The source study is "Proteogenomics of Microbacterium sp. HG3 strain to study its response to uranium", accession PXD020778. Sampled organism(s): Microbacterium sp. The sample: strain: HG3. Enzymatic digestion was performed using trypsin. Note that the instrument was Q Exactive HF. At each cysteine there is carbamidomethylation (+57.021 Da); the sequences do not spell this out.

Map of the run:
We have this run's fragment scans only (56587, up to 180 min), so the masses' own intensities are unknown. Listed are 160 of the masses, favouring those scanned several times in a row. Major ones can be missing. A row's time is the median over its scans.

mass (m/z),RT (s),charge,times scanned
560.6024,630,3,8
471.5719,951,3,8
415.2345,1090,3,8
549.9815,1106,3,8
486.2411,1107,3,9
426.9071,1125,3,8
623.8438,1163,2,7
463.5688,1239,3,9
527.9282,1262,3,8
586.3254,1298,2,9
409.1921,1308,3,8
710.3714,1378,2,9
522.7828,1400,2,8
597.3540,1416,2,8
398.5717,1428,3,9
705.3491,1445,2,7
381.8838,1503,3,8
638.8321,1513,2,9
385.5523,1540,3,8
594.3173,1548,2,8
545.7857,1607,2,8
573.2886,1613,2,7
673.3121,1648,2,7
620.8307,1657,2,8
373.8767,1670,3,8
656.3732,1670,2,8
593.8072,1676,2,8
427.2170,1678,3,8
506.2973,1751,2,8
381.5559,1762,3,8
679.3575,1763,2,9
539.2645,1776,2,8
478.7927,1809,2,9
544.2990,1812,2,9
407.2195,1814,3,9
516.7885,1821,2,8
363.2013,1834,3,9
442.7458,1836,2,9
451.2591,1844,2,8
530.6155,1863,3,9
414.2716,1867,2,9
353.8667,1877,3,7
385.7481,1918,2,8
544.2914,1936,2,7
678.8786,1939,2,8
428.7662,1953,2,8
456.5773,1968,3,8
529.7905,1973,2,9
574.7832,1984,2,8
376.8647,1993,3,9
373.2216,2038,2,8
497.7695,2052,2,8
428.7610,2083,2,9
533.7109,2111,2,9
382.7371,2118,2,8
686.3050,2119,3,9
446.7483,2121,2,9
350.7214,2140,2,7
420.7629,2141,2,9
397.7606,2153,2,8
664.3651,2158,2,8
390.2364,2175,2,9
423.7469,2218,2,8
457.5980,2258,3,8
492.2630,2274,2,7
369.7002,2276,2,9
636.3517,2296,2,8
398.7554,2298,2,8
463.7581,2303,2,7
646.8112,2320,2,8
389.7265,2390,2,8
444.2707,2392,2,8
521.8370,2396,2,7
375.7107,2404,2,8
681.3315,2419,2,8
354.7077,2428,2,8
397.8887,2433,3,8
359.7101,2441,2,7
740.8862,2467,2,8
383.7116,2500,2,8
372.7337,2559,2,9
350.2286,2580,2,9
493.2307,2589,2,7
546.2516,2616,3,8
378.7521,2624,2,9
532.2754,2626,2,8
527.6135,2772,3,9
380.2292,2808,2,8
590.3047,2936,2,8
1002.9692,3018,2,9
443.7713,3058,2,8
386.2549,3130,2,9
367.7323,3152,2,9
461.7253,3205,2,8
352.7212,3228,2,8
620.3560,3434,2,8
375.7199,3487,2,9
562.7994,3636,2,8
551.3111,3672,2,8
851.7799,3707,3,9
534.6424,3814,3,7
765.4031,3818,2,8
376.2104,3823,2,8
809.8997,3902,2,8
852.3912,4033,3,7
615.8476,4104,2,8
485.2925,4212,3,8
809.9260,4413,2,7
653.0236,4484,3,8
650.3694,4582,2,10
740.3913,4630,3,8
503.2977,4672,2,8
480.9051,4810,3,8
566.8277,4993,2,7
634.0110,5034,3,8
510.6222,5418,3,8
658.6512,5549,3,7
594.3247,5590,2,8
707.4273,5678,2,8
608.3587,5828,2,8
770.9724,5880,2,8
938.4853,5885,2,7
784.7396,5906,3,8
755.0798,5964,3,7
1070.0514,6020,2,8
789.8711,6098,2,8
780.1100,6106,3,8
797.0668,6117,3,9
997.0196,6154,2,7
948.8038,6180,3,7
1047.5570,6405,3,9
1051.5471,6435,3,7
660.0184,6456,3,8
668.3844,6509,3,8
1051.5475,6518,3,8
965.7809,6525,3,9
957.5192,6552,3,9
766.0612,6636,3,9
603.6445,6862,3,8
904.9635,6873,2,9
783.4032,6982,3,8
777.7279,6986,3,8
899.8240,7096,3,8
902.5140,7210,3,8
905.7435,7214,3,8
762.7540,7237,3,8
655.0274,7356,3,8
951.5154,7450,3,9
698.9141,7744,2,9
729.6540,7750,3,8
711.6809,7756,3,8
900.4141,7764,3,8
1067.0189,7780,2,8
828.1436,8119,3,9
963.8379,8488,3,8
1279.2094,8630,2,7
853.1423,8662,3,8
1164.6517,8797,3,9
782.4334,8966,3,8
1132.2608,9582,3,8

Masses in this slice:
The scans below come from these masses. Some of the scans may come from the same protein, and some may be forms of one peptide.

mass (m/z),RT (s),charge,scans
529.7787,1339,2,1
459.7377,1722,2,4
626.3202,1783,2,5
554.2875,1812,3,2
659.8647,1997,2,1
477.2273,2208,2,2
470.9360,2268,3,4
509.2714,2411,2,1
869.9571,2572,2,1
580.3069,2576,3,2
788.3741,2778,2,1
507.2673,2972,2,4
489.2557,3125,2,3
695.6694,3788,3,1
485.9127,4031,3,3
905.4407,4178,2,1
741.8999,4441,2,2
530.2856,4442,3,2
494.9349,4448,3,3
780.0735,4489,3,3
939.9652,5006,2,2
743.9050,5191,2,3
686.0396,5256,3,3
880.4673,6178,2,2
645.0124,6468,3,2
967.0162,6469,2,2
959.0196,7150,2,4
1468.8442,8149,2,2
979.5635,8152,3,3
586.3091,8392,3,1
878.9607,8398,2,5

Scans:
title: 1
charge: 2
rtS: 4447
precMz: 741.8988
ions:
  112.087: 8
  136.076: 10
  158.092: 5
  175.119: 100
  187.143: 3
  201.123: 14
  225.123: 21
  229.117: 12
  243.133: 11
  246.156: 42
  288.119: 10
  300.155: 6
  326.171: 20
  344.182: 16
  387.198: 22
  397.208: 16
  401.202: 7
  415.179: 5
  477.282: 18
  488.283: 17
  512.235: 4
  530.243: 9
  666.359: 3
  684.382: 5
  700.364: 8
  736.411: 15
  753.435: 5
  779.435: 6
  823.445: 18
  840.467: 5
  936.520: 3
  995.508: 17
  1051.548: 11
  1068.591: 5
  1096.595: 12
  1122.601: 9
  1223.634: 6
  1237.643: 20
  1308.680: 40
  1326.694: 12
What it could be:
- DLADLVRPDLEAR	0.99
Peak labels: {"112.087": "imm R-NH3", "158.092": "y1-NH3+", "175.119": "y1+", "201.123": "a2+", "225.123": "internal LE-H2O", "229.117": "b2+", "243.133": "internal LE", "246.156": "y2+", "300.155": "b3+", "326.171": "internal PDL", "415.179": "b4+", "488.283": "y4+", "684.382": "y12++", "700.364": "y6+", "995.508": "b9+", "1237.643": "b11+", "1308.680": "b12+"}

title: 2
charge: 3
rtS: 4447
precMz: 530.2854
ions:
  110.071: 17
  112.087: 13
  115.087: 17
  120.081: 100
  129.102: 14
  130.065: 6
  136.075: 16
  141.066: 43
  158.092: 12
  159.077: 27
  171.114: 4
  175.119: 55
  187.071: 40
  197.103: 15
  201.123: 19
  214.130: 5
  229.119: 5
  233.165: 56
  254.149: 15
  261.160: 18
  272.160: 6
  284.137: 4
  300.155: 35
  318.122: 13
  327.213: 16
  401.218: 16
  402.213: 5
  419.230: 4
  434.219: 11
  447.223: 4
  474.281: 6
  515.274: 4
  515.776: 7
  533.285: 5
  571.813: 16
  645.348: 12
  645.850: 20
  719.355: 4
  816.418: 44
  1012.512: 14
What it could be:
- ADLFIGRPWVVCR	0.98
From: Prephenate dehydrogenase (F6W70_10685, A0AAD3X5V1, Microbacterium maritypicum)
Peak labels: {"112.087": "imm R-NH3", "120.081": "imm F", "158.092": "y1-NH3+", "159.077": "a2+", "171.114": "internal IG", "175.119": "y1+", "187.071": "b2+", "201.123": "internal DL-CO", "214.130": "internal GR", "229.119": "internal DL", "233.165": "internal LF-CO", "261.160": "internal LF", "272.160": "a3+", "284.137": "internal PW", "300.155": "b3+", "318.122": "y2-NH3+", "327.213": "internal IGR", "419.230": "a4+", "434.219": "y3+", "447.223": "b4+", "474.281": "internal FIGR", "515.274": "y8++", "533.285": "y4+", "571.813": "y9++", "645.348": "y10++", "816.418": "y6+", "1012.512": "y8-NH3+"}

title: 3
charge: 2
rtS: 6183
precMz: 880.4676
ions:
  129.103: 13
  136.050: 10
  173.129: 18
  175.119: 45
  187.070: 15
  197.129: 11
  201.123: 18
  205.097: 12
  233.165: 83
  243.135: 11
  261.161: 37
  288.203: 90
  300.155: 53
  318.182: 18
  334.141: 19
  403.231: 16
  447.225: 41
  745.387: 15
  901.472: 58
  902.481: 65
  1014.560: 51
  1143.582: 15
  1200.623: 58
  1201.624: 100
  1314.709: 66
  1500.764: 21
What it could be:
- LFGELGELGVNVEDLR	0.95
- LFGELGEIGVNVEDLR	0.05
Leucine and isoleucine cannot be told apart here.
From: Prephenate dehydrogenase (F6W70_10685, A0AAD3X5V1, Microbacterium maritypicum)
Peak labels (best match): {"175.119": "y1+", "187.070": "internal GE", "205.097": "internal FG", "233.165": "a2+", "243.135": "internal EL", "261.161": "b2+", "288.203": "y2+", "300.155": "internal GEL", "318.182": "b3+", "334.141": "internal FGE", "403.231": "y3+", "447.225": "b4+", "745.387": "y6+", "901.472": "y8+", "902.481": "y8+ isotope", "1014.560": "y9+", "1200.623": "y11+"}

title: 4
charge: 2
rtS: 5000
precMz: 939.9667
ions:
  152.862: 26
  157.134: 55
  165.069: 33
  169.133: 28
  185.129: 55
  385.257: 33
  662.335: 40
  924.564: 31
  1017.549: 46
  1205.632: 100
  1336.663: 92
What it could be:
- ALAGTEMTDITLTIDGEK	0.60
Peak labels: {"157.134": "a2+", "185.129": "b2+", "662.335": "y6+", "1205.632": "y11+", "1336.663": "y12+"}

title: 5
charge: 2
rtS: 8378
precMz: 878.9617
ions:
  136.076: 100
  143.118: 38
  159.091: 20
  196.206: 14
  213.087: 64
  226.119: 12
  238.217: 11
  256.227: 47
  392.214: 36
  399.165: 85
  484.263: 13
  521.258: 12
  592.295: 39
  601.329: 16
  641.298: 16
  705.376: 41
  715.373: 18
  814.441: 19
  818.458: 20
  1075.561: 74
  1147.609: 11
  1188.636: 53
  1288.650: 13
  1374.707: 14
What it could be:
- GLPDWIEQLIAESTGK	0.99
From: Glucose-6-phosphate isomerase (PWF71_07310, A0AAJ5VDY1, Microbacterium maritypicum)
Peak labels: {"143.118": "a2+", "159.091": "imm W", "213.087": "internal PD", "392.214": "y4+", "399.165": "internal PDW", "521.258": "y5+", "592.295": "y6+", "705.376": "y7+", "818.458": "y8+", "1075.561": "y10+", "1147.609": "b10-H2O+", "1188.636": "y11+", "1374.707": "y12+"}

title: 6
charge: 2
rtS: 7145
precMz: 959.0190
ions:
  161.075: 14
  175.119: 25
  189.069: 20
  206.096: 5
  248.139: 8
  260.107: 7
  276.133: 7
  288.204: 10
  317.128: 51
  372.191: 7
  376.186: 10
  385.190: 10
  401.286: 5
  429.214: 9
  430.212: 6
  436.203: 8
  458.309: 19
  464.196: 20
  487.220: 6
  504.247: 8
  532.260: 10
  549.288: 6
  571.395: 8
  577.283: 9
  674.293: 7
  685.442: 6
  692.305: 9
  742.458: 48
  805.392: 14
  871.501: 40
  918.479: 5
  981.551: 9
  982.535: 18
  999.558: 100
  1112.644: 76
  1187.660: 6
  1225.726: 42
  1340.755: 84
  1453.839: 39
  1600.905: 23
What it could be:
- GMQFLDLIQEGNLGLIR	0.99
From: RNA polymerase sigma factor (NMQ05_08380, A0ACD4BAZ8, Microbacterium maritypicum)
Peak labels: {"161.075": "a2+", "175.119": "y1+", "189.069": "b2+", "248.139": "internal QF-CO", "260.107": "internal MQ", "276.133": "internal QF", "288.204": "y2+", "317.128": "b3+", "376.186": "internal FLD", "401.286": "y3+", "436.203": "a4+", "458.309": "y4+", "464.196": "b4+", "504.247": "internal QFLD", "549.288": "a5+", "571.395": "y5+", "577.283": "b5+", "674.293": "b6-H2O+", "685.442": "y6+", "692.305": "b6+", "742.458": "y7+", "805.392": "b7+", "871.501": "y8+", "918.479": "b8+", "981.551": "y9-H2O+", "982.535": "y9-NH3+", "999.558": "y9+", "1112.644": "y10+", "1225.726": "y11+", "1340.755": "y12+", "1453.839": "y13+", "1600.905": "y14+"}

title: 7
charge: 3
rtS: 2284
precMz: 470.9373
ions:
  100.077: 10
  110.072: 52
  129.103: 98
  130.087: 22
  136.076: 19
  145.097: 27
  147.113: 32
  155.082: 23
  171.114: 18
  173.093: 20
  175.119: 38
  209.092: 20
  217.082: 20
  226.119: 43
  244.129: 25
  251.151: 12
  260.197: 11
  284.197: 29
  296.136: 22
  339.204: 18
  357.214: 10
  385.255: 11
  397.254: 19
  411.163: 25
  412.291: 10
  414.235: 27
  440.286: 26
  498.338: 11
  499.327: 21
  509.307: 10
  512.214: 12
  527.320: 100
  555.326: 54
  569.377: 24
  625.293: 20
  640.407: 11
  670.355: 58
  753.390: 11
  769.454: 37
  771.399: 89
What it could be:
- DKLGLITDGTHIK	0.99
From: Glucose-6-phosphate isomerase (PWF71_07310, A0AAJ5VDY1, Microbacterium maritypicum)
Peak labels: {"110.072": "imm H", "129.103": "y1-H2O+", "130.087": "y1-NH3+", "147.113": "y1+", "171.114": "internal LG", "217.082": "internal TD", "226.119": "b2-H2O+", "244.129": "b2+", "251.151": "internal HI", "260.197": "y2+", "284.197": "internal LGL", "296.136": "internal GTH", "339.204": "b3-H2O+", "357.214": "b3+", "397.254": "y3+", "411.163": "internal DGTH", "412.291": "internal KLGL", "414.235": "b4+", "499.327": "a5+", "509.307": "b5-H2O+", "527.320": "b5+", "555.326": "y5+", "640.407": "b6+", "670.355": "y6+", "753.390": "y7-H2O+", "771.399": "y7+"}
Probable second peptide in the scan: ATAEALLPR/2 at m/z 471.27, with b2+ 173.093, y1+ 175.119, y3+ 385.255, y4+ 498.338, y5+ 569.377, y7+ 769.454

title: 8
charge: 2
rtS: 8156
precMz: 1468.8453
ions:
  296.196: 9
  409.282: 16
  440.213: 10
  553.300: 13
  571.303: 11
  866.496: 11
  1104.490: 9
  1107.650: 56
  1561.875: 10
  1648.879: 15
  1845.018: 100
What it could be:
- EGTGILPVVLLPVSPELDPVPADLQIVR	0.60
From: Glucose-6-phosphate isomerase (PWF71_07310, A0AAJ5VDY1, Microbacterium maritypicum), if the peptide is right
Peak labels: {"296.196": "internal PVV", "409.282": "internal LPVV", "440.213": "b5-H2O+", "553.300": "b6-H2O+", "571.303": "b6+", "866.496": "b9+", "1107.650": "y10+", "1561.875": "y14+", "1648.879": "y15+", "1845.018": "y17+"}

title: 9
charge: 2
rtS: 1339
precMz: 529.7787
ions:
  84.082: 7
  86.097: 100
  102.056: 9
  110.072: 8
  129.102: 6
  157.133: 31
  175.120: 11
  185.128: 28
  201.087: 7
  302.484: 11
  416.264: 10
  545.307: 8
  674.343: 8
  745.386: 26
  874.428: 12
What it could be:
- LAEAEEGALR	0.99
From: Prephenate dehydrogenase (F6W70_10685, A0AAD3X5V1, Microbacterium maritypicum)
Peak labels: {"86.097": "imm L/I", "102.056": "imm E", "157.133": "a2+", "175.120": "y1+", "185.128": "b2+", "201.087": "internal AE", "416.264": "y4+", "545.307": "y5+", "674.343": "y6+", "745.386": "y7+", "874.428": "y8+"}

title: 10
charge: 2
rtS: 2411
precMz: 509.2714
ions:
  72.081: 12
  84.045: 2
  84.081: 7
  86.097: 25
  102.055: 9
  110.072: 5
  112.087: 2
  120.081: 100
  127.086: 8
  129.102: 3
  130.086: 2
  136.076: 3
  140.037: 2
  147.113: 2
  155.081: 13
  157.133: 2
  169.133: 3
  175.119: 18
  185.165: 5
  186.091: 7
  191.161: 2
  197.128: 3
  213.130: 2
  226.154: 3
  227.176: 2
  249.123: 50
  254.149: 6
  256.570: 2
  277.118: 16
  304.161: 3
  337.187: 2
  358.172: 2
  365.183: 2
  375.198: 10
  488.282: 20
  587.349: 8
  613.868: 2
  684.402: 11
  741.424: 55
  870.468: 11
What it could be:
- FEGPVLAER	0.99
From: Septation protein SepH (sepH, A0ACD4BB07, Microbacterium maritypicum)
Peak labels: {"72.081": "imm V", "84.045": "imm E-H2O", "86.097": "imm L/I", "102.055": "imm E", "112.087": "imm R-NH3", "120.081": "imm F", "127.086": "internal GP-CO", "155.081": "internal GP", "169.133": "internal PV-CO", "175.119": "y1+", "197.128": "internal PV", "249.123": "a2+", "254.149": "internal GPV", "277.118": "b2+", "304.161": "y2+", "358.172": "y3-NH3+", "375.198": "y3+", "488.282": "y4+", "587.349": "y5+", "684.402": "y6+", "741.424": "y7+", "870.468": "y8+"}

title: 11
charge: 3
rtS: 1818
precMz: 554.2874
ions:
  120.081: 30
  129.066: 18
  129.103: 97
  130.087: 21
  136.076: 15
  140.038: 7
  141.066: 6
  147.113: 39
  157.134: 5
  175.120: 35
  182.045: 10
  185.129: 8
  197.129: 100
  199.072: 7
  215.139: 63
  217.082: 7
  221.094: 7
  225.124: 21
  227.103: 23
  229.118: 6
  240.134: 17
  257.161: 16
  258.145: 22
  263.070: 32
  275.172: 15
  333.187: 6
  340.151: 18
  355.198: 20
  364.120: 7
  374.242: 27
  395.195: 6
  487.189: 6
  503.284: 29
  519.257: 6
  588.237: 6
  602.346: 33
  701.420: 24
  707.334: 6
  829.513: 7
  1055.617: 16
What it could be:
- ELDM(ox)TPEKVVEVQK	0.99
From: RNA polymerase sigma factor (NMQ05_08380, A0ACD4BAZ8, Microbacterium maritypicum)
Peak labels: {"129.103": "y1-H2O+", "130.087": "y1-NH3+", "147.113": "y1+", "215.139": "a2+", "225.124": "b2-H2O+", "227.103": "internal PE", "229.118": "internal LD", "257.161": "y2-H2O+", "258.145": "y2-NH3+", "263.070": "internal DM(ox)", "275.172": "y2+", "340.151": "b3-H2O+", "355.198": "internal PEK", "364.120": "internal DM(ox)T", "374.242": "y3+", "487.189": "b4-H2O+", "503.284": "y4+", "588.237": "b5-H2O+", "602.346": "y5+", "701.420": "y6+", "829.513": "y7+", "1055.617": "y9+"}

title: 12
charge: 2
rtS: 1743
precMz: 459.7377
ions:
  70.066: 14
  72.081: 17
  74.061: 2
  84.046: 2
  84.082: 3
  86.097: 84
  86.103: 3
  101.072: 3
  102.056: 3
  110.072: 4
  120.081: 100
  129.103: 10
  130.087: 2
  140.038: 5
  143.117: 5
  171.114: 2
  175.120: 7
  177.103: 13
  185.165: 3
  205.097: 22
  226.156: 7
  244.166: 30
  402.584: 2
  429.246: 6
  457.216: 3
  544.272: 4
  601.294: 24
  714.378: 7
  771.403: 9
What it could be:
- FGLGDGQPK	0.99
From: RNA polymerase sigma factor (NMQ05_08380, A0ACD4BAZ8, Microbacterium maritypicum)
Peak labels: {"70.066": "imm P", "84.046": "imm Q-NH3", "84.082": "imm K-NH3", "86.097": "imm L/I", "101.072": "imm Q", "120.081": "imm F", "129.103": "y1-H2O+", "130.087": "y1-NH3+", "143.117": "internal GL-CO", "171.114": "internal GL", "177.103": "a2+", "205.097": "b2+", "226.156": "y2-H2O+", "244.166": "y2+", "429.246": "y4+", "544.272": "y5+", "601.294": "y6+", "714.378": "y7+", "771.403": "y8+"}

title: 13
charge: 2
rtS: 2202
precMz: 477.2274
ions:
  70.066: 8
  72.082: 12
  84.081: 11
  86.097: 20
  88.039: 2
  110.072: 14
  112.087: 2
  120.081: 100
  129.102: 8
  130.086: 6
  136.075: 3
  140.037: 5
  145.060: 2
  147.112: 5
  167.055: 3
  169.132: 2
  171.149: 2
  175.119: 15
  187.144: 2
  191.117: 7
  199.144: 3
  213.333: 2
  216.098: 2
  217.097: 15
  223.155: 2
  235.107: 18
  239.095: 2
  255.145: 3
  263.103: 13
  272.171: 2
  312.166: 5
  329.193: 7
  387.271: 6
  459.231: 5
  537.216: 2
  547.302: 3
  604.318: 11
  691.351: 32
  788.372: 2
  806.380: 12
What it could be:
- FDSGAFGPR	0.99
From: Septation protein SepH (sepH, A0ACD4BB07, Microbacterium maritypicum)
Peak labels: {"70.066": "imm P", "88.039": "imm D", "112.087": "imm R-NH3", "120.081": "imm F", "145.060": "internal SG", "175.119": "y1+", "216.098": "internal SGA", "235.107": "a2+", "255.145": "y2-NH3+", "263.103": "b2+", "272.171": "y2+", "312.166": "y3-NH3+", "329.193": "y3+", "459.231": "y4-NH3+", "547.302": "y5+", "604.318": "y6+", "691.351": "y7+", "788.372": "y8-H2O+", "806.380": "y8+"}

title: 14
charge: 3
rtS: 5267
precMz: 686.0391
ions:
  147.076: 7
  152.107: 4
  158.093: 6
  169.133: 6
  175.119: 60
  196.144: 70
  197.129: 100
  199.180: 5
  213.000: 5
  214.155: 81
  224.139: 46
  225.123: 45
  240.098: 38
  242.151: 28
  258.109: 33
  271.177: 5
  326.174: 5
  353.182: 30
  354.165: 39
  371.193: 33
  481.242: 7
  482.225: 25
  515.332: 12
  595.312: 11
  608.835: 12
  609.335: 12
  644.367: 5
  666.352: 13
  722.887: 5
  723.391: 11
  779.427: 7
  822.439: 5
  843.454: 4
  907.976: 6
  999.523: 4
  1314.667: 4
What it could be:
- QLEQLLDSLSEREAGVIR	0.99
From: RNA polymerase sigma factor (NMQ05_08380, A0ACD4BAZ8, Microbacterium maritypicum)
Peak labels: {"158.093": "y1-NH3+", "175.119": "y1+", "214.155": "a2+", "224.139": "b2-H2O+", "225.123": "b2-NH3+", "240.098": "internal EQ-H2O", "242.151": "b2+", "258.109": "internal EQ", "271.177": "y2-NH3+", "353.182": "b3-H2O+", "354.165": "b3-NH3+", "371.193": "b3+", "481.242": "b4-H2O+", "482.225": "b4-NH3+", "515.332": "y5+", "595.312": "b5-NH3+", "608.835": "y11++", "609.335": "y11++ isotope", "644.367": "y6+", "666.352": "y12++", "722.887": "y13++", "779.427": "y14++", "822.439": "b7-H2O+", "843.454": "y15++", "907.976": "y16++", "999.523": "y9-NH3+", "1314.667": "y12-NH3+"}

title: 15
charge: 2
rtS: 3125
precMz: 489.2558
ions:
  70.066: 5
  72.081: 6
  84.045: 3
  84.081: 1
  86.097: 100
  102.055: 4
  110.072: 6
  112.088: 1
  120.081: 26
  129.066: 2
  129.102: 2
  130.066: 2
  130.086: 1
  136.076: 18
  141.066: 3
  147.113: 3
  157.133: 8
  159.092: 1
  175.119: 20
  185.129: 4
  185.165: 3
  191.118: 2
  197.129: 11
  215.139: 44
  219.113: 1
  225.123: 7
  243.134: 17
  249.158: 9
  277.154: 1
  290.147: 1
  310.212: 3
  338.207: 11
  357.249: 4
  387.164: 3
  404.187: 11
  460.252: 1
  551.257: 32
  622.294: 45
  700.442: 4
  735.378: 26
What it could be:
- ELLAFNDR	0.99
From: ABC transporter substrate-binding protein (F6W70_17080, A0AAD3WZU6, Microbacterium maritypicum)
Peak labels: {"84.045": "imm E-H2O", "86.097": "imm L/I", "102.055": "a1+", "112.088": "imm R-NH3", "120.081": "imm F", "157.133": "internal LA-CO", "175.119": "y1+", "185.129": "internal LA", "191.118": "internal AF-CO", "215.139": "a2+", "219.113": "internal AF", "225.123": "b2-H2O+", "243.134": "b2+", "290.147": "y2+", "338.207": "b3-H2O+", "387.164": "y3-NH3+", "404.187": "y3+", "551.257": "y4+", "622.294": "y5+", "735.378": "y6+"}

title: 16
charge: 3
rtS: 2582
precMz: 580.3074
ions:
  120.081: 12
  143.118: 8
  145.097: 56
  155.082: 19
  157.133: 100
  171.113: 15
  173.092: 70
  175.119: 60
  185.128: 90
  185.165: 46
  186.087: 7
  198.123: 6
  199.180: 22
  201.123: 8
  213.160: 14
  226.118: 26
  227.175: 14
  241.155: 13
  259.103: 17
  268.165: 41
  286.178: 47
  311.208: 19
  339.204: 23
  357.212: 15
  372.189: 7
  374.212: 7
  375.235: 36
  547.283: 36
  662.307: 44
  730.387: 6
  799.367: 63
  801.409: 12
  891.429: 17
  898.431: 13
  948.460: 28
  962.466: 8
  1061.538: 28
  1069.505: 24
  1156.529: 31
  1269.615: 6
What it could be:
- LATALLSGNVHDGDTVR	0.99
Peak labels: {"145.097": "internal AT-CO", "155.082": "internal AT-H2O", "157.133": "a2+", "173.092": "internal AT", "175.119": "y1+", "185.128": "b2+", "199.180": "internal LL-CO", "201.123": "internal LS", "227.175": "internal LL", "259.103": "internal SGN", "268.165": "b3-H2O+", "286.178": "b3+", "339.204": "b4-H2O+", "357.212": "b4+", "372.189": "internal LSGN", "375.235": "y3+", "547.283": "y5+", "662.307": "y6+", "799.367": "y7+", "898.431": "y8+", "1069.505": "y10+", "1156.529": "y11+", "1269.615": "y12+"}

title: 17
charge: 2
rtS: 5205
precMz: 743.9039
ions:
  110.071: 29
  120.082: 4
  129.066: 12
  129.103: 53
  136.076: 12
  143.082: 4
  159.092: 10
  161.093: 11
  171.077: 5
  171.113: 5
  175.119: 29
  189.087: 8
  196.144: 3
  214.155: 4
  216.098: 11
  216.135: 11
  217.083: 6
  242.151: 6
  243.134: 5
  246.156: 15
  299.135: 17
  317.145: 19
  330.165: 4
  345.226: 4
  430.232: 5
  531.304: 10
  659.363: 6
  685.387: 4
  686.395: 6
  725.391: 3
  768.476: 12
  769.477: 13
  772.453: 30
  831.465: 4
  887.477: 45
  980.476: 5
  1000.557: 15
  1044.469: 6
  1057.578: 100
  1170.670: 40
What it could be:
- TSQLGLDLQWVAR	0.99
From: RNA polymerase sigma factor (NMQ05_08380, A0ACD4BAZ8, Microbacterium maritypicum)
Peak labels: {"159.092": "imm W", "161.093": "a2+", "171.077": "b2-H2O+", "171.113": "internal LG", "175.119": "y1+", "189.087": "b2+", "214.155": "internal QL-CO", "216.098": "internal SQ", "242.151": "internal QL", "246.156": "y2+", "299.135": "b3-H2O+", "317.145": "b3+", "345.226": "y3+", "430.232": "b4+", "531.304": "y4+", "659.363": "y5+", "772.453": "y6+", "887.477": "y7+", "1000.557": "y8+", "1057.578": "y9+", "1170.670": "y10+"}

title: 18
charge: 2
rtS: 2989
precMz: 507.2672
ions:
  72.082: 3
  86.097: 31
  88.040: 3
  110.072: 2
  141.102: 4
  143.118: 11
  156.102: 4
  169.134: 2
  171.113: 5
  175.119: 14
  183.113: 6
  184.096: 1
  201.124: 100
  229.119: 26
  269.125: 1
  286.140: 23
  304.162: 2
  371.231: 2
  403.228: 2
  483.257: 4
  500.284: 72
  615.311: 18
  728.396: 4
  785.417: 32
What it could be:
- DLGIDPVER	0.99
From: Glucose-6-phosphate isomerase (PWF71_07310, A0AAJ5VDY1, Microbacterium maritypicum)
Peak labels: {"72.082": "imm V", "86.097": "imm L/I", "88.040": "a1+", "143.118": "internal LG-CO", "171.113": "internal LG", "175.119": "y1+", "201.124": "a2+", "229.119": "b2+", "286.140": "b3+", "304.162": "y2+", "403.228": "y3+", "483.257": "y4-NH3+", "500.284": "y4+", "615.311": "y5+", "728.396": "y6+", "785.417": "y7+"}

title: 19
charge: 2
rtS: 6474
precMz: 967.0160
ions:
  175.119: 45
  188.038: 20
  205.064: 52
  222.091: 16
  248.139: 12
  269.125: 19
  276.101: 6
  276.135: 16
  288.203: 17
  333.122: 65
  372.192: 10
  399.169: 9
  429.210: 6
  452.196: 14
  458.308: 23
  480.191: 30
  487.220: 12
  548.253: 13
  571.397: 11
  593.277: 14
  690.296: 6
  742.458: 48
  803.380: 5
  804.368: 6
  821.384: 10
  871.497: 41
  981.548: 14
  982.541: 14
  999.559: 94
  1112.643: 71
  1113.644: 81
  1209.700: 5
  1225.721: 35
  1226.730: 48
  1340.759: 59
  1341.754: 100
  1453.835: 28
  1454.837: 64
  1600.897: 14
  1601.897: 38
Relative to scan 6, this peptide measures about 15.99 Da heavier. The peaks in common include that scan's y7+, y8+, y9+, y10+, y11+, y12+, y13+ and y14+. Shifted by that mass: that scan's b2+ to 205.064, b3+ to 333.122, b4+ to 480.191, b5+ to 593.277, b7+ to 821.384.
What it could be:
- GM(ox)QFLDLIQEGNLGLIR	0.99
From: RNA polymerase sigma factor (NMQ05_08380, A0ACD4BAZ8, Microbacterium maritypicum)
Peak labels: {"175.119": "y1+", "205.064": "b2+", "248.139": "internal QF-CO", "269.125": "b3-CH4SO+", "276.101": "internal M(ox)Q", "276.135": "internal QF", "288.203": "y2+", "333.122": "b3+", "452.196": "a4+", "458.308": "y4+", "480.191": "b4+", "571.397": "y5+", "593.277": "b5+", "690.296": "b6-H2O+", "742.458": "y7+", "803.380": "b7-H2O+", "804.368": "b7-NH3+", "821.384": "b7+", "871.497": "y8+", "981.548": "y9-H2O+", "982.541": "y9-NH3+", "999.559": "y9+", "1112.643": "y10+", "1113.644": "y10+ isotope", "1225.721": "y11+", "1226.730": "y11+ isotope", "1340.759": "y12+", "1453.835": "y13+", "1600.897": "y14+"}

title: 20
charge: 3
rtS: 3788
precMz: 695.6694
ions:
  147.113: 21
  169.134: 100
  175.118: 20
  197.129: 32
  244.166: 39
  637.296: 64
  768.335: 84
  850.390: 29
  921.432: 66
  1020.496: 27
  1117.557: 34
What it could be:
- HGVDEVMLSPVAGAYDAEPK	0.90
Peak labels: {"147.113": "y1+", "169.134": "internal PV-CO", "197.129": "internal PV", "244.166": "y2+", "637.296": "b6+", "768.335": "b7+", "850.390": "y8+", "921.432": "y9+", "1020.496": "y10+", "1117.557": "y11+"}

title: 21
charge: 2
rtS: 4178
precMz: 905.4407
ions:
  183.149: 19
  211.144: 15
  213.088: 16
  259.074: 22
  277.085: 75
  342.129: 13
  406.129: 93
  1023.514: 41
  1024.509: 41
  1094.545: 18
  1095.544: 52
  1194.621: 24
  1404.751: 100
What it could be: unassigned

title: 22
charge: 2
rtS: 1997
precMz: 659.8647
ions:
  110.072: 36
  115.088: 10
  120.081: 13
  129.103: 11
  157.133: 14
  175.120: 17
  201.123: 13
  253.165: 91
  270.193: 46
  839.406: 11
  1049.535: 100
What it could be:
- LRPLAASFGSSGR	0.90
Peak labels: {"120.081": "imm F", "175.120": "y1+", "253.165": "b2-NH3+", "270.193": "b2+", "839.406": "y9+", "1049.535": "y11+"}

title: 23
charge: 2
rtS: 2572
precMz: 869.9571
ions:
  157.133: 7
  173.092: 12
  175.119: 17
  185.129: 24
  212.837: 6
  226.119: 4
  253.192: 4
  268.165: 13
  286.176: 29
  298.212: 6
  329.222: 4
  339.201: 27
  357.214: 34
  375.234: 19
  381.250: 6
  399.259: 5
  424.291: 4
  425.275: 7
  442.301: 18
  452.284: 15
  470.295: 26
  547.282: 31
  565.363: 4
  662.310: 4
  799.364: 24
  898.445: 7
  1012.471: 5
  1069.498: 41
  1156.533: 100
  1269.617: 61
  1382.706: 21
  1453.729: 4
Same neutral mass as scan 16, at another charge and at about the same time. Recurring here: that scan's y3+, y5+, y6+, y7+, y8+, y10+, y11+ and y12+.
What it could be:
- LATALLSGNVHDGDTVR	0.99
Peak labels: {"157.133": "a2+", "173.092": "internal AT", "175.119": "y1+", "185.129": "b2+", "268.165": "b3-H2O+", "286.176": "b3+", "298.212": "internal ALL", "339.201": "b4-H2O+", "357.214": "b4+", "375.234": "y3+", "399.259": "internal TALL", "442.301": "a5+", "452.284": "b5-H2O+", "470.295": "b5+", "547.282": "y5+", "565.363": "b6-H2O+", "662.310": "y6+", "799.364": "y7+", "898.445": "y8+", "1012.471": "y9+", "1069.498": "y10+", "1156.533": "y11+", "1269.617": "y12+", "1382.706": "y13+", "1453.729": "y14+"}

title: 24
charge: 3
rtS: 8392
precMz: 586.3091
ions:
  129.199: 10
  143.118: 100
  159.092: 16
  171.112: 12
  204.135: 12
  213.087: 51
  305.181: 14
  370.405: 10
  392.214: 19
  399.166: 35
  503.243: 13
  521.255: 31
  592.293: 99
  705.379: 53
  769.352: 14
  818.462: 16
The same neutral mass as scan 5, in a different charge state and at about the same time. Shared peaks include that scan's y4+, y5+, y6+, y7+ and y8+.
What it could be:
- GLPDWIEQLIAESTGK	0.99
From: Glucose-6-phosphate isomerase (PWF71_07310, A0AAJ5VDY1, Microbacterium maritypicum)
Peak labels: {"143.118": "a2+", "159.092": "imm W", "171.112": "b2+", "204.135": "y2+", "213.087": "internal PD", "305.181": "y3+", "392.214": "y4+", "399.166": "internal PDW", "503.243": "y5-H2O+", "521.255": "y5+", "592.293": "y6+", "705.379": "y7+", "769.352": "internal PDWIEQ", "818.462": "y8+"}

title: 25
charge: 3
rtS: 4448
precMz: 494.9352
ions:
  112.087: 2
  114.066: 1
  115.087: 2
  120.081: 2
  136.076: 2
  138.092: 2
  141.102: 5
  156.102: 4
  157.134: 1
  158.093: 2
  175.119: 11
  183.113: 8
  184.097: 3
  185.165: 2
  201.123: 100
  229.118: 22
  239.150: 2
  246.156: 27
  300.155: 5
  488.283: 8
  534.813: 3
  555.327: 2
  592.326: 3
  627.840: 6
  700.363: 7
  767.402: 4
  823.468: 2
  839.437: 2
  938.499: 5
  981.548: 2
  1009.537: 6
The same neutral mass as scan 1, at another charge and at about the same time. Recurring here: that scan's b2+, b3+, y1+, y2+, y4+ and y6+.
What it could be:
- DLADLVRPDLEAR	0.99
Peak labels: {"112.087": "imm R-NH3", "158.093": "y1-NH3+", "175.119": "y1+", "201.123": "a2+", "229.118": "b2+", "246.156": "y2+", "300.155": "b3+", "488.283": "y4+", "534.813": "y9++", "592.326": "y10++", "627.840": "y11++", "700.363": "y6+", "839.437": "y7-NH3+", "938.499": "y8-NH3+"}

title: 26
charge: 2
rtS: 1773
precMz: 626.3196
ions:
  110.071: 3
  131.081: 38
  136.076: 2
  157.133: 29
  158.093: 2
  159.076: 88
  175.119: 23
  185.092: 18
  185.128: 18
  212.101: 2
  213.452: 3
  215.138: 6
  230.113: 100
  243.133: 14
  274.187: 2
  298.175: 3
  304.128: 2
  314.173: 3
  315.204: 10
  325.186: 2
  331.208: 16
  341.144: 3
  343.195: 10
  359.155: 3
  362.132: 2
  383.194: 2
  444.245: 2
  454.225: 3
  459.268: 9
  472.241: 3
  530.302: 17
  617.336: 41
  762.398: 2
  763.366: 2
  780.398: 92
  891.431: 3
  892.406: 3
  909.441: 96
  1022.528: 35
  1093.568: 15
What it could be:
- SAALEYSAQGVR	0.99
Peak labels: {"131.081": "a2+", "136.076": "imm Y", "157.133": "internal AL-CO", "158.093": "y1-NH3+", "159.076": "b2+", "175.119": "y1+", "185.128": "internal AL", "212.101": "b3-H2O+", "215.138": "internal LE-CO", "230.113": "b3+", "243.133": "internal LE", "274.187": "y2+", "314.173": "internal ALE", "315.204": "a4+", "325.186": "b4-H2O+", "331.208": "y3+", "343.195": "b4+", "444.245": "a5+", "454.225": "b5-H2O+", "459.268": "y4+", "472.241": "b5+", "530.302": "y5+", "617.336": "y6+", "763.366": "y7-NH3+", "780.398": "y7+", "891.431": "y8-H2O+", "909.441": "y8+", "1022.528": "y9+", "1093.568": "y10+"}

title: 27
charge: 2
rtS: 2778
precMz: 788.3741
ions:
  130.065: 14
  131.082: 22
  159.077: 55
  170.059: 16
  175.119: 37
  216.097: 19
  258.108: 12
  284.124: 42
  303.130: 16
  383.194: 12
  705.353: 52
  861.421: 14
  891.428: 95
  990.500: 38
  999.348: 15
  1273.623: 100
What it could be:
- SAGSPDAVWSDQVTR	0.99
Peak labels: {"131.082": "a2+", "159.077": "b2+", "175.119": "y1+", "216.097": "b3+", "284.124": "internal PDA", "303.130": "b4+", "383.194": "internal PDAV", "705.353": "y6+", "891.428": "y7+", "990.500": "y8+", "1273.623": "y11+"}

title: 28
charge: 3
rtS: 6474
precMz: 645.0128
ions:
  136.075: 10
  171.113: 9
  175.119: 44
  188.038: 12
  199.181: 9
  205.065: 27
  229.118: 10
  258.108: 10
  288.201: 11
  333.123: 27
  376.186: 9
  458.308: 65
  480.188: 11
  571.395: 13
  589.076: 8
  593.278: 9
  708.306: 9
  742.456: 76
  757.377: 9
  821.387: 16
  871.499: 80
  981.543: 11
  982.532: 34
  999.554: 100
Same neutral mass as scan 19, at another charge and at about the same time. Recurring here: scan 19's b7+, y1+, y2+, y4+, y5+, y7+, y8+ and y9+.
What it could be:
- GM(ox)QFLDLIQEGNLGLIR	0.99
From: RNA polymerase sigma factor (NMQ05_08380, A0ACD4BAZ8, Microbacterium maritypicum)
Peak labels: {"171.113": "internal LG", "175.119": "y1+", "205.065": "b2+", "229.118": "internal LD", "258.108": "internal QE", "288.201": "y2+", "333.123": "b3+", "376.186": "internal FLD", "458.308": "y4+", "480.188": "b4+", "571.395": "y5+", "593.278": "b5+", "708.306": "b6+", "742.456": "y7+", "821.387": "b7+", "871.499": "y8+", "981.543": "y9-H2O+", "982.532": "y9-NH3+", "999.554": "y9+"}

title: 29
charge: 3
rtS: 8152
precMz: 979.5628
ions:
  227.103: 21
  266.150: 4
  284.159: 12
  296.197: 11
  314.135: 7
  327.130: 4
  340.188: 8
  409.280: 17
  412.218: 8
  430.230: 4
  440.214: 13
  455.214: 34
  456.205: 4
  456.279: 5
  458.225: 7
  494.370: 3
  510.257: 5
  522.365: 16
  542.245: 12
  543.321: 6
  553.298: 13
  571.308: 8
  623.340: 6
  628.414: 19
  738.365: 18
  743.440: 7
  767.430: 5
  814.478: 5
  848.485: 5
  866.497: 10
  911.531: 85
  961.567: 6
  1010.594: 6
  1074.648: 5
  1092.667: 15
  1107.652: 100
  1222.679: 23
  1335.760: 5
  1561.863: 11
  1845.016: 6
What it could be:
- EGTGILPVVLLPVSPELDPVPADLQIVR	0.99
From: Glucose-6-phosphate isomerase (PWF71_07310, A0AAJ5VDY1, Microbacterium maritypicum)
Peak labels: {"227.103": "internal PE", "266.150": "internal PVS-H2O", "284.159": "internal PVS", "296.197": "internal PVV", "314.135": "internal SPE", "327.130": "b4-H2O+", "340.188": "internal PEL", "409.280": "internal LPVV", "430.230": "a5+", "440.214": "b5-H2O+", "455.214": "internal PELD", "458.225": "b5+", "510.257": "internal PVSPE", "522.365": "internal PVVLL", "553.298": "b6-H2O+", "571.308": "b6+", "623.340": "internal PVSPEL", "628.414": "y5+", "743.440": "y6+", "767.430": "b8+", "814.478": "y7+", "848.485": "b9-H2O+", "866.497": "b9+", "911.531": "y8+", "961.567": "b10-H2O+", "1010.594": "y9+", "1074.648": "b11-H2O+", "1092.667": "b11+", "1107.652": "y10+", "1222.679": "y11+", "1335.760": "y12+", "1561.863": "y14+", "1845.016": "y17+"}

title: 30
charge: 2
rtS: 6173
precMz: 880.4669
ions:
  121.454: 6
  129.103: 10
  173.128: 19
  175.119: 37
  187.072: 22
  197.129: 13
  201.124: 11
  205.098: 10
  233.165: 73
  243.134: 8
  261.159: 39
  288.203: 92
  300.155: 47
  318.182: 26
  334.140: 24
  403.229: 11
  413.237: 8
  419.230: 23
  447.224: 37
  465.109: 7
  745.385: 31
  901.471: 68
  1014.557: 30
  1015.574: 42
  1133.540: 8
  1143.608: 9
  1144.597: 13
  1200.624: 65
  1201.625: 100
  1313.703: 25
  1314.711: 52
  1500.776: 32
Same precursor as scan 3 and at about the same time. Recurring here: scan 3's b4+, y1+, y2+, y3+, y6+, y8+, y9+ and y11+.
What it could be:
- LFGELGELGVNVEDLR	0.95
- LFGELGEIGVNVEDLR	0.05
Leucine and isoleucine cannot be told apart here.
From: Prephenate dehydrogenase (F6W70_10685, A0AAD3X5V1, Microbacterium maritypicum)
Peak labels (best match): {"175.119": "y1+", "187.072": "internal GE", "205.098": "internal FG", "233.165": "a2+", "243.134": "internal EL", "261.159": "b2+", "288.203": "y2+", "300.155": "internal GEL", "318.182": "b3+", "334.140": "internal FGE", "403.229": "y3+", "413.237": "internal LGEL", "419.230": "a4+", "447.224": "b4+", "745.385": "y6+", "901.471": "y8+", "1014.557": "y9+", "1143.608": "y10+", "1200.624": "y11+", "1313.703": "y12+"}

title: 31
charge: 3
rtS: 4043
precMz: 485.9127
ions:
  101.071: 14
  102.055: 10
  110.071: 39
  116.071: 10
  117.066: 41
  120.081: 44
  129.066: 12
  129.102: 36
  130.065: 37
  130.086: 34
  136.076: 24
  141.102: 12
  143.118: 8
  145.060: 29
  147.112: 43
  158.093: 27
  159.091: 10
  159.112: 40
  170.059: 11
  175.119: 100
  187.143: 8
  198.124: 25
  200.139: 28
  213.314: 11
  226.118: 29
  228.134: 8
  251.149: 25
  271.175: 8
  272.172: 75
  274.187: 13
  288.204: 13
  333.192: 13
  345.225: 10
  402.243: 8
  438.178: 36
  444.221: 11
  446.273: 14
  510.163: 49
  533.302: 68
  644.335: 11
What it could be: no peptide assigned

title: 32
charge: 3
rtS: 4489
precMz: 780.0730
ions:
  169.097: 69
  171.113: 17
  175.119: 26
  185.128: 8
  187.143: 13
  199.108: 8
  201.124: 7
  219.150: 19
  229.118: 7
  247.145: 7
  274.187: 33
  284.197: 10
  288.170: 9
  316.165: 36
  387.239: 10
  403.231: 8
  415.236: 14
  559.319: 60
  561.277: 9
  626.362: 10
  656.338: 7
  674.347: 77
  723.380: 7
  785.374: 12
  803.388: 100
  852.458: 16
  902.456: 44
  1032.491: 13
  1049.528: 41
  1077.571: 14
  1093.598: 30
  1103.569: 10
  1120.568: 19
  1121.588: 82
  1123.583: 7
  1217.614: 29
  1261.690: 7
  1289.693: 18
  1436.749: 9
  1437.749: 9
What it could be:
- GLLDARPEPTAPAFVEN(deam)GVEVR	0.99
From: Glucose-6-phosphate isomerase (PWF71_07310, A0AAJ5VDY1, Microbacterium maritypicum)
Peak labels: {"169.097": "internal AP", "171.113": "b2+", "175.119": "y1+", "199.108": "internal PT", "201.124": "internal LD-CO", "219.150": "internal FV-CO", "229.118": "internal LD", "247.145": "internal FV", "274.187": "y2+", "284.197": "b3+", "316.165": "internal PAF", "403.231": "y3+", "415.236": "internal PAFV", "559.319": "y5+", "626.362": "b6+", "656.338": "y6-H2O+", "674.347": "y6+", "785.374": "y7-H2O+", "803.388": "y7+", "852.458": "b8+", "902.456": "y8+", "1032.491": "y9-NH3+", "1049.528": "y9+", "1093.598": "a11+", "1120.568": "y10+", "1121.588": "b11+", "1217.614": "y11+", "1261.690": "a13+", "1289.693": "b13+", "1436.749": "b14+", "1437.749": "b14+ isotope"}

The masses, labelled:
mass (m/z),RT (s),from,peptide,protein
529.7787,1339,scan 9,LAEAEEGALR,Prephenate dehydrogenase (A0AAD3X5V1)
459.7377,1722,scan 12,FGLGDGQPK,RNA polymerase sigma factor (A0ACD4BAZ8)
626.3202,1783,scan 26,SAALEYSAQGVR,-
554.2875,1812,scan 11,ELDM(ox)TPEKVVEVQK,RNA polymerase sigma factor (A0ACD4BAZ8)
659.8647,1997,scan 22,LRPLAASFGSSGR,-
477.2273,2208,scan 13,FDSGAFGPR,sepH
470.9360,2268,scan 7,DKLGLITDGTHIK,Glucose-6-phosphate isomerase (A0AAJ5VDY1)
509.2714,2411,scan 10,FEGPVLAER,sepH
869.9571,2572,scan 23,LATALLSGNVHDGDTVR,-
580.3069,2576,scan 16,LATALLSGNVHDGDTVR,-
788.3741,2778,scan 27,SAGSPDAVWSDQVTR,-
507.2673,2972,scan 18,DLGIDPVER,Glucose-6-phosphate isomerase (A0AAJ5VDY1)
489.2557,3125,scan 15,ELLAFNDR,ABC transporter substrate-binding protein (A0AAD3WZU6)
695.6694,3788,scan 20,HGVDEVMLSPVAGAYDAEPK,-
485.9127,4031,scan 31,no label,-
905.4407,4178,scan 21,no label,-
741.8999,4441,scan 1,DLADLVRPDLEAR,-
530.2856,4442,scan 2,ADLFIGRPWVVCR,Prephenate dehydrogenase (A0AAD3X5V1)
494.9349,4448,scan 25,DLADLVRPDLEAR,-
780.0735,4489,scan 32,GLLDARPEPTAPAFVEN(deam)GVEVR,Glucose-6-phosphate isomerase (A0AAJ5VDY1)
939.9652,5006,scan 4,ALAGTEMTDITLTIDGEK (uncertain),-
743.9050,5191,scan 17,TSQLGLDLQWVAR,RNA polymerase sigma factor (A0ACD4BAZ8)
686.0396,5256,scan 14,QLEQLLDSLSEREAGVIR,RNA polymerase sigma factor (A0ACD4BAZ8)
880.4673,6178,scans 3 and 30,LFGELGELGVNVEDLR,Prephenate dehydrogenase (A0AAD3X5V1)
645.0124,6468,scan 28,GM(ox)QFLDLIQEGNLGLIR,RNA polymerase sigma factor (A0ACD4BAZ8)
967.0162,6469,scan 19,GM(ox)QFLDLIQEGNLGLIR,RNA polymerase sigma factor (A0ACD4BAZ8)
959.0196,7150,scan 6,GMQFLDLIQEGNLGLIR,RNA polymerase sigma factor (A0ACD4BAZ8)
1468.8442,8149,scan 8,EGTGILPVVLLPVSPELDPVPADLQIVR (uncertain),"Glucose-6-phosphate isomerase (A0AAJ5VDY1), if the peptide is right"
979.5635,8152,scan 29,EGTGILPVVLLPVSPELDPVPADLQIVR,Glucose-6-phosphate isomerase (A0AAJ5VDY1)
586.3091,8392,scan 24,GLPDWIEQLIAESTGK,Glucose-6-phosphate isomerase (A0AAJ5VDY1)
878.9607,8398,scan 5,GLPDWIEQLIAESTGK,Glucose-6-phosphate isomerase (A0AAJ5VDY1)

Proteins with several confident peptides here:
- Scans 2, 3, 9 and 30: 3 peptides of Prephenate dehydrogenase (F6W70_10685, A0AAD3X5V1, Microbacterium maritypicum). These scans cover residues 146-158, 211-220 and 322-337 of its 378 residues.
- Scans 5, 7, 18, 24, 29 and 32: 5 peptides of Glucose-6-phosphate isomerase (PWF71_07310, A0AAJ5VDY1, Microbacterium maritypicum). These scans cover residues 154-162, 251-307 and 368-389 of its 535 residues. Scan 8 may belong here too.
- Scans 6, 11, 12, 14, 17, 19 and 28: 5 peptides of RNA polymerase sigma factor (NMQ05_08380, A0ACD4BAZ8, Microbacterium maritypicum). These scans cover residues 158-170, 198-214, 286-299, 343-360 and 363-371 of its 412 residues.
- Scans 10 and 13: 2 peptides of Septation protein SepH (sepH, A0ACD4BB07, Microbacterium maritypicum). These scans cover residues 84-92 and 213-221 of its 349 residues.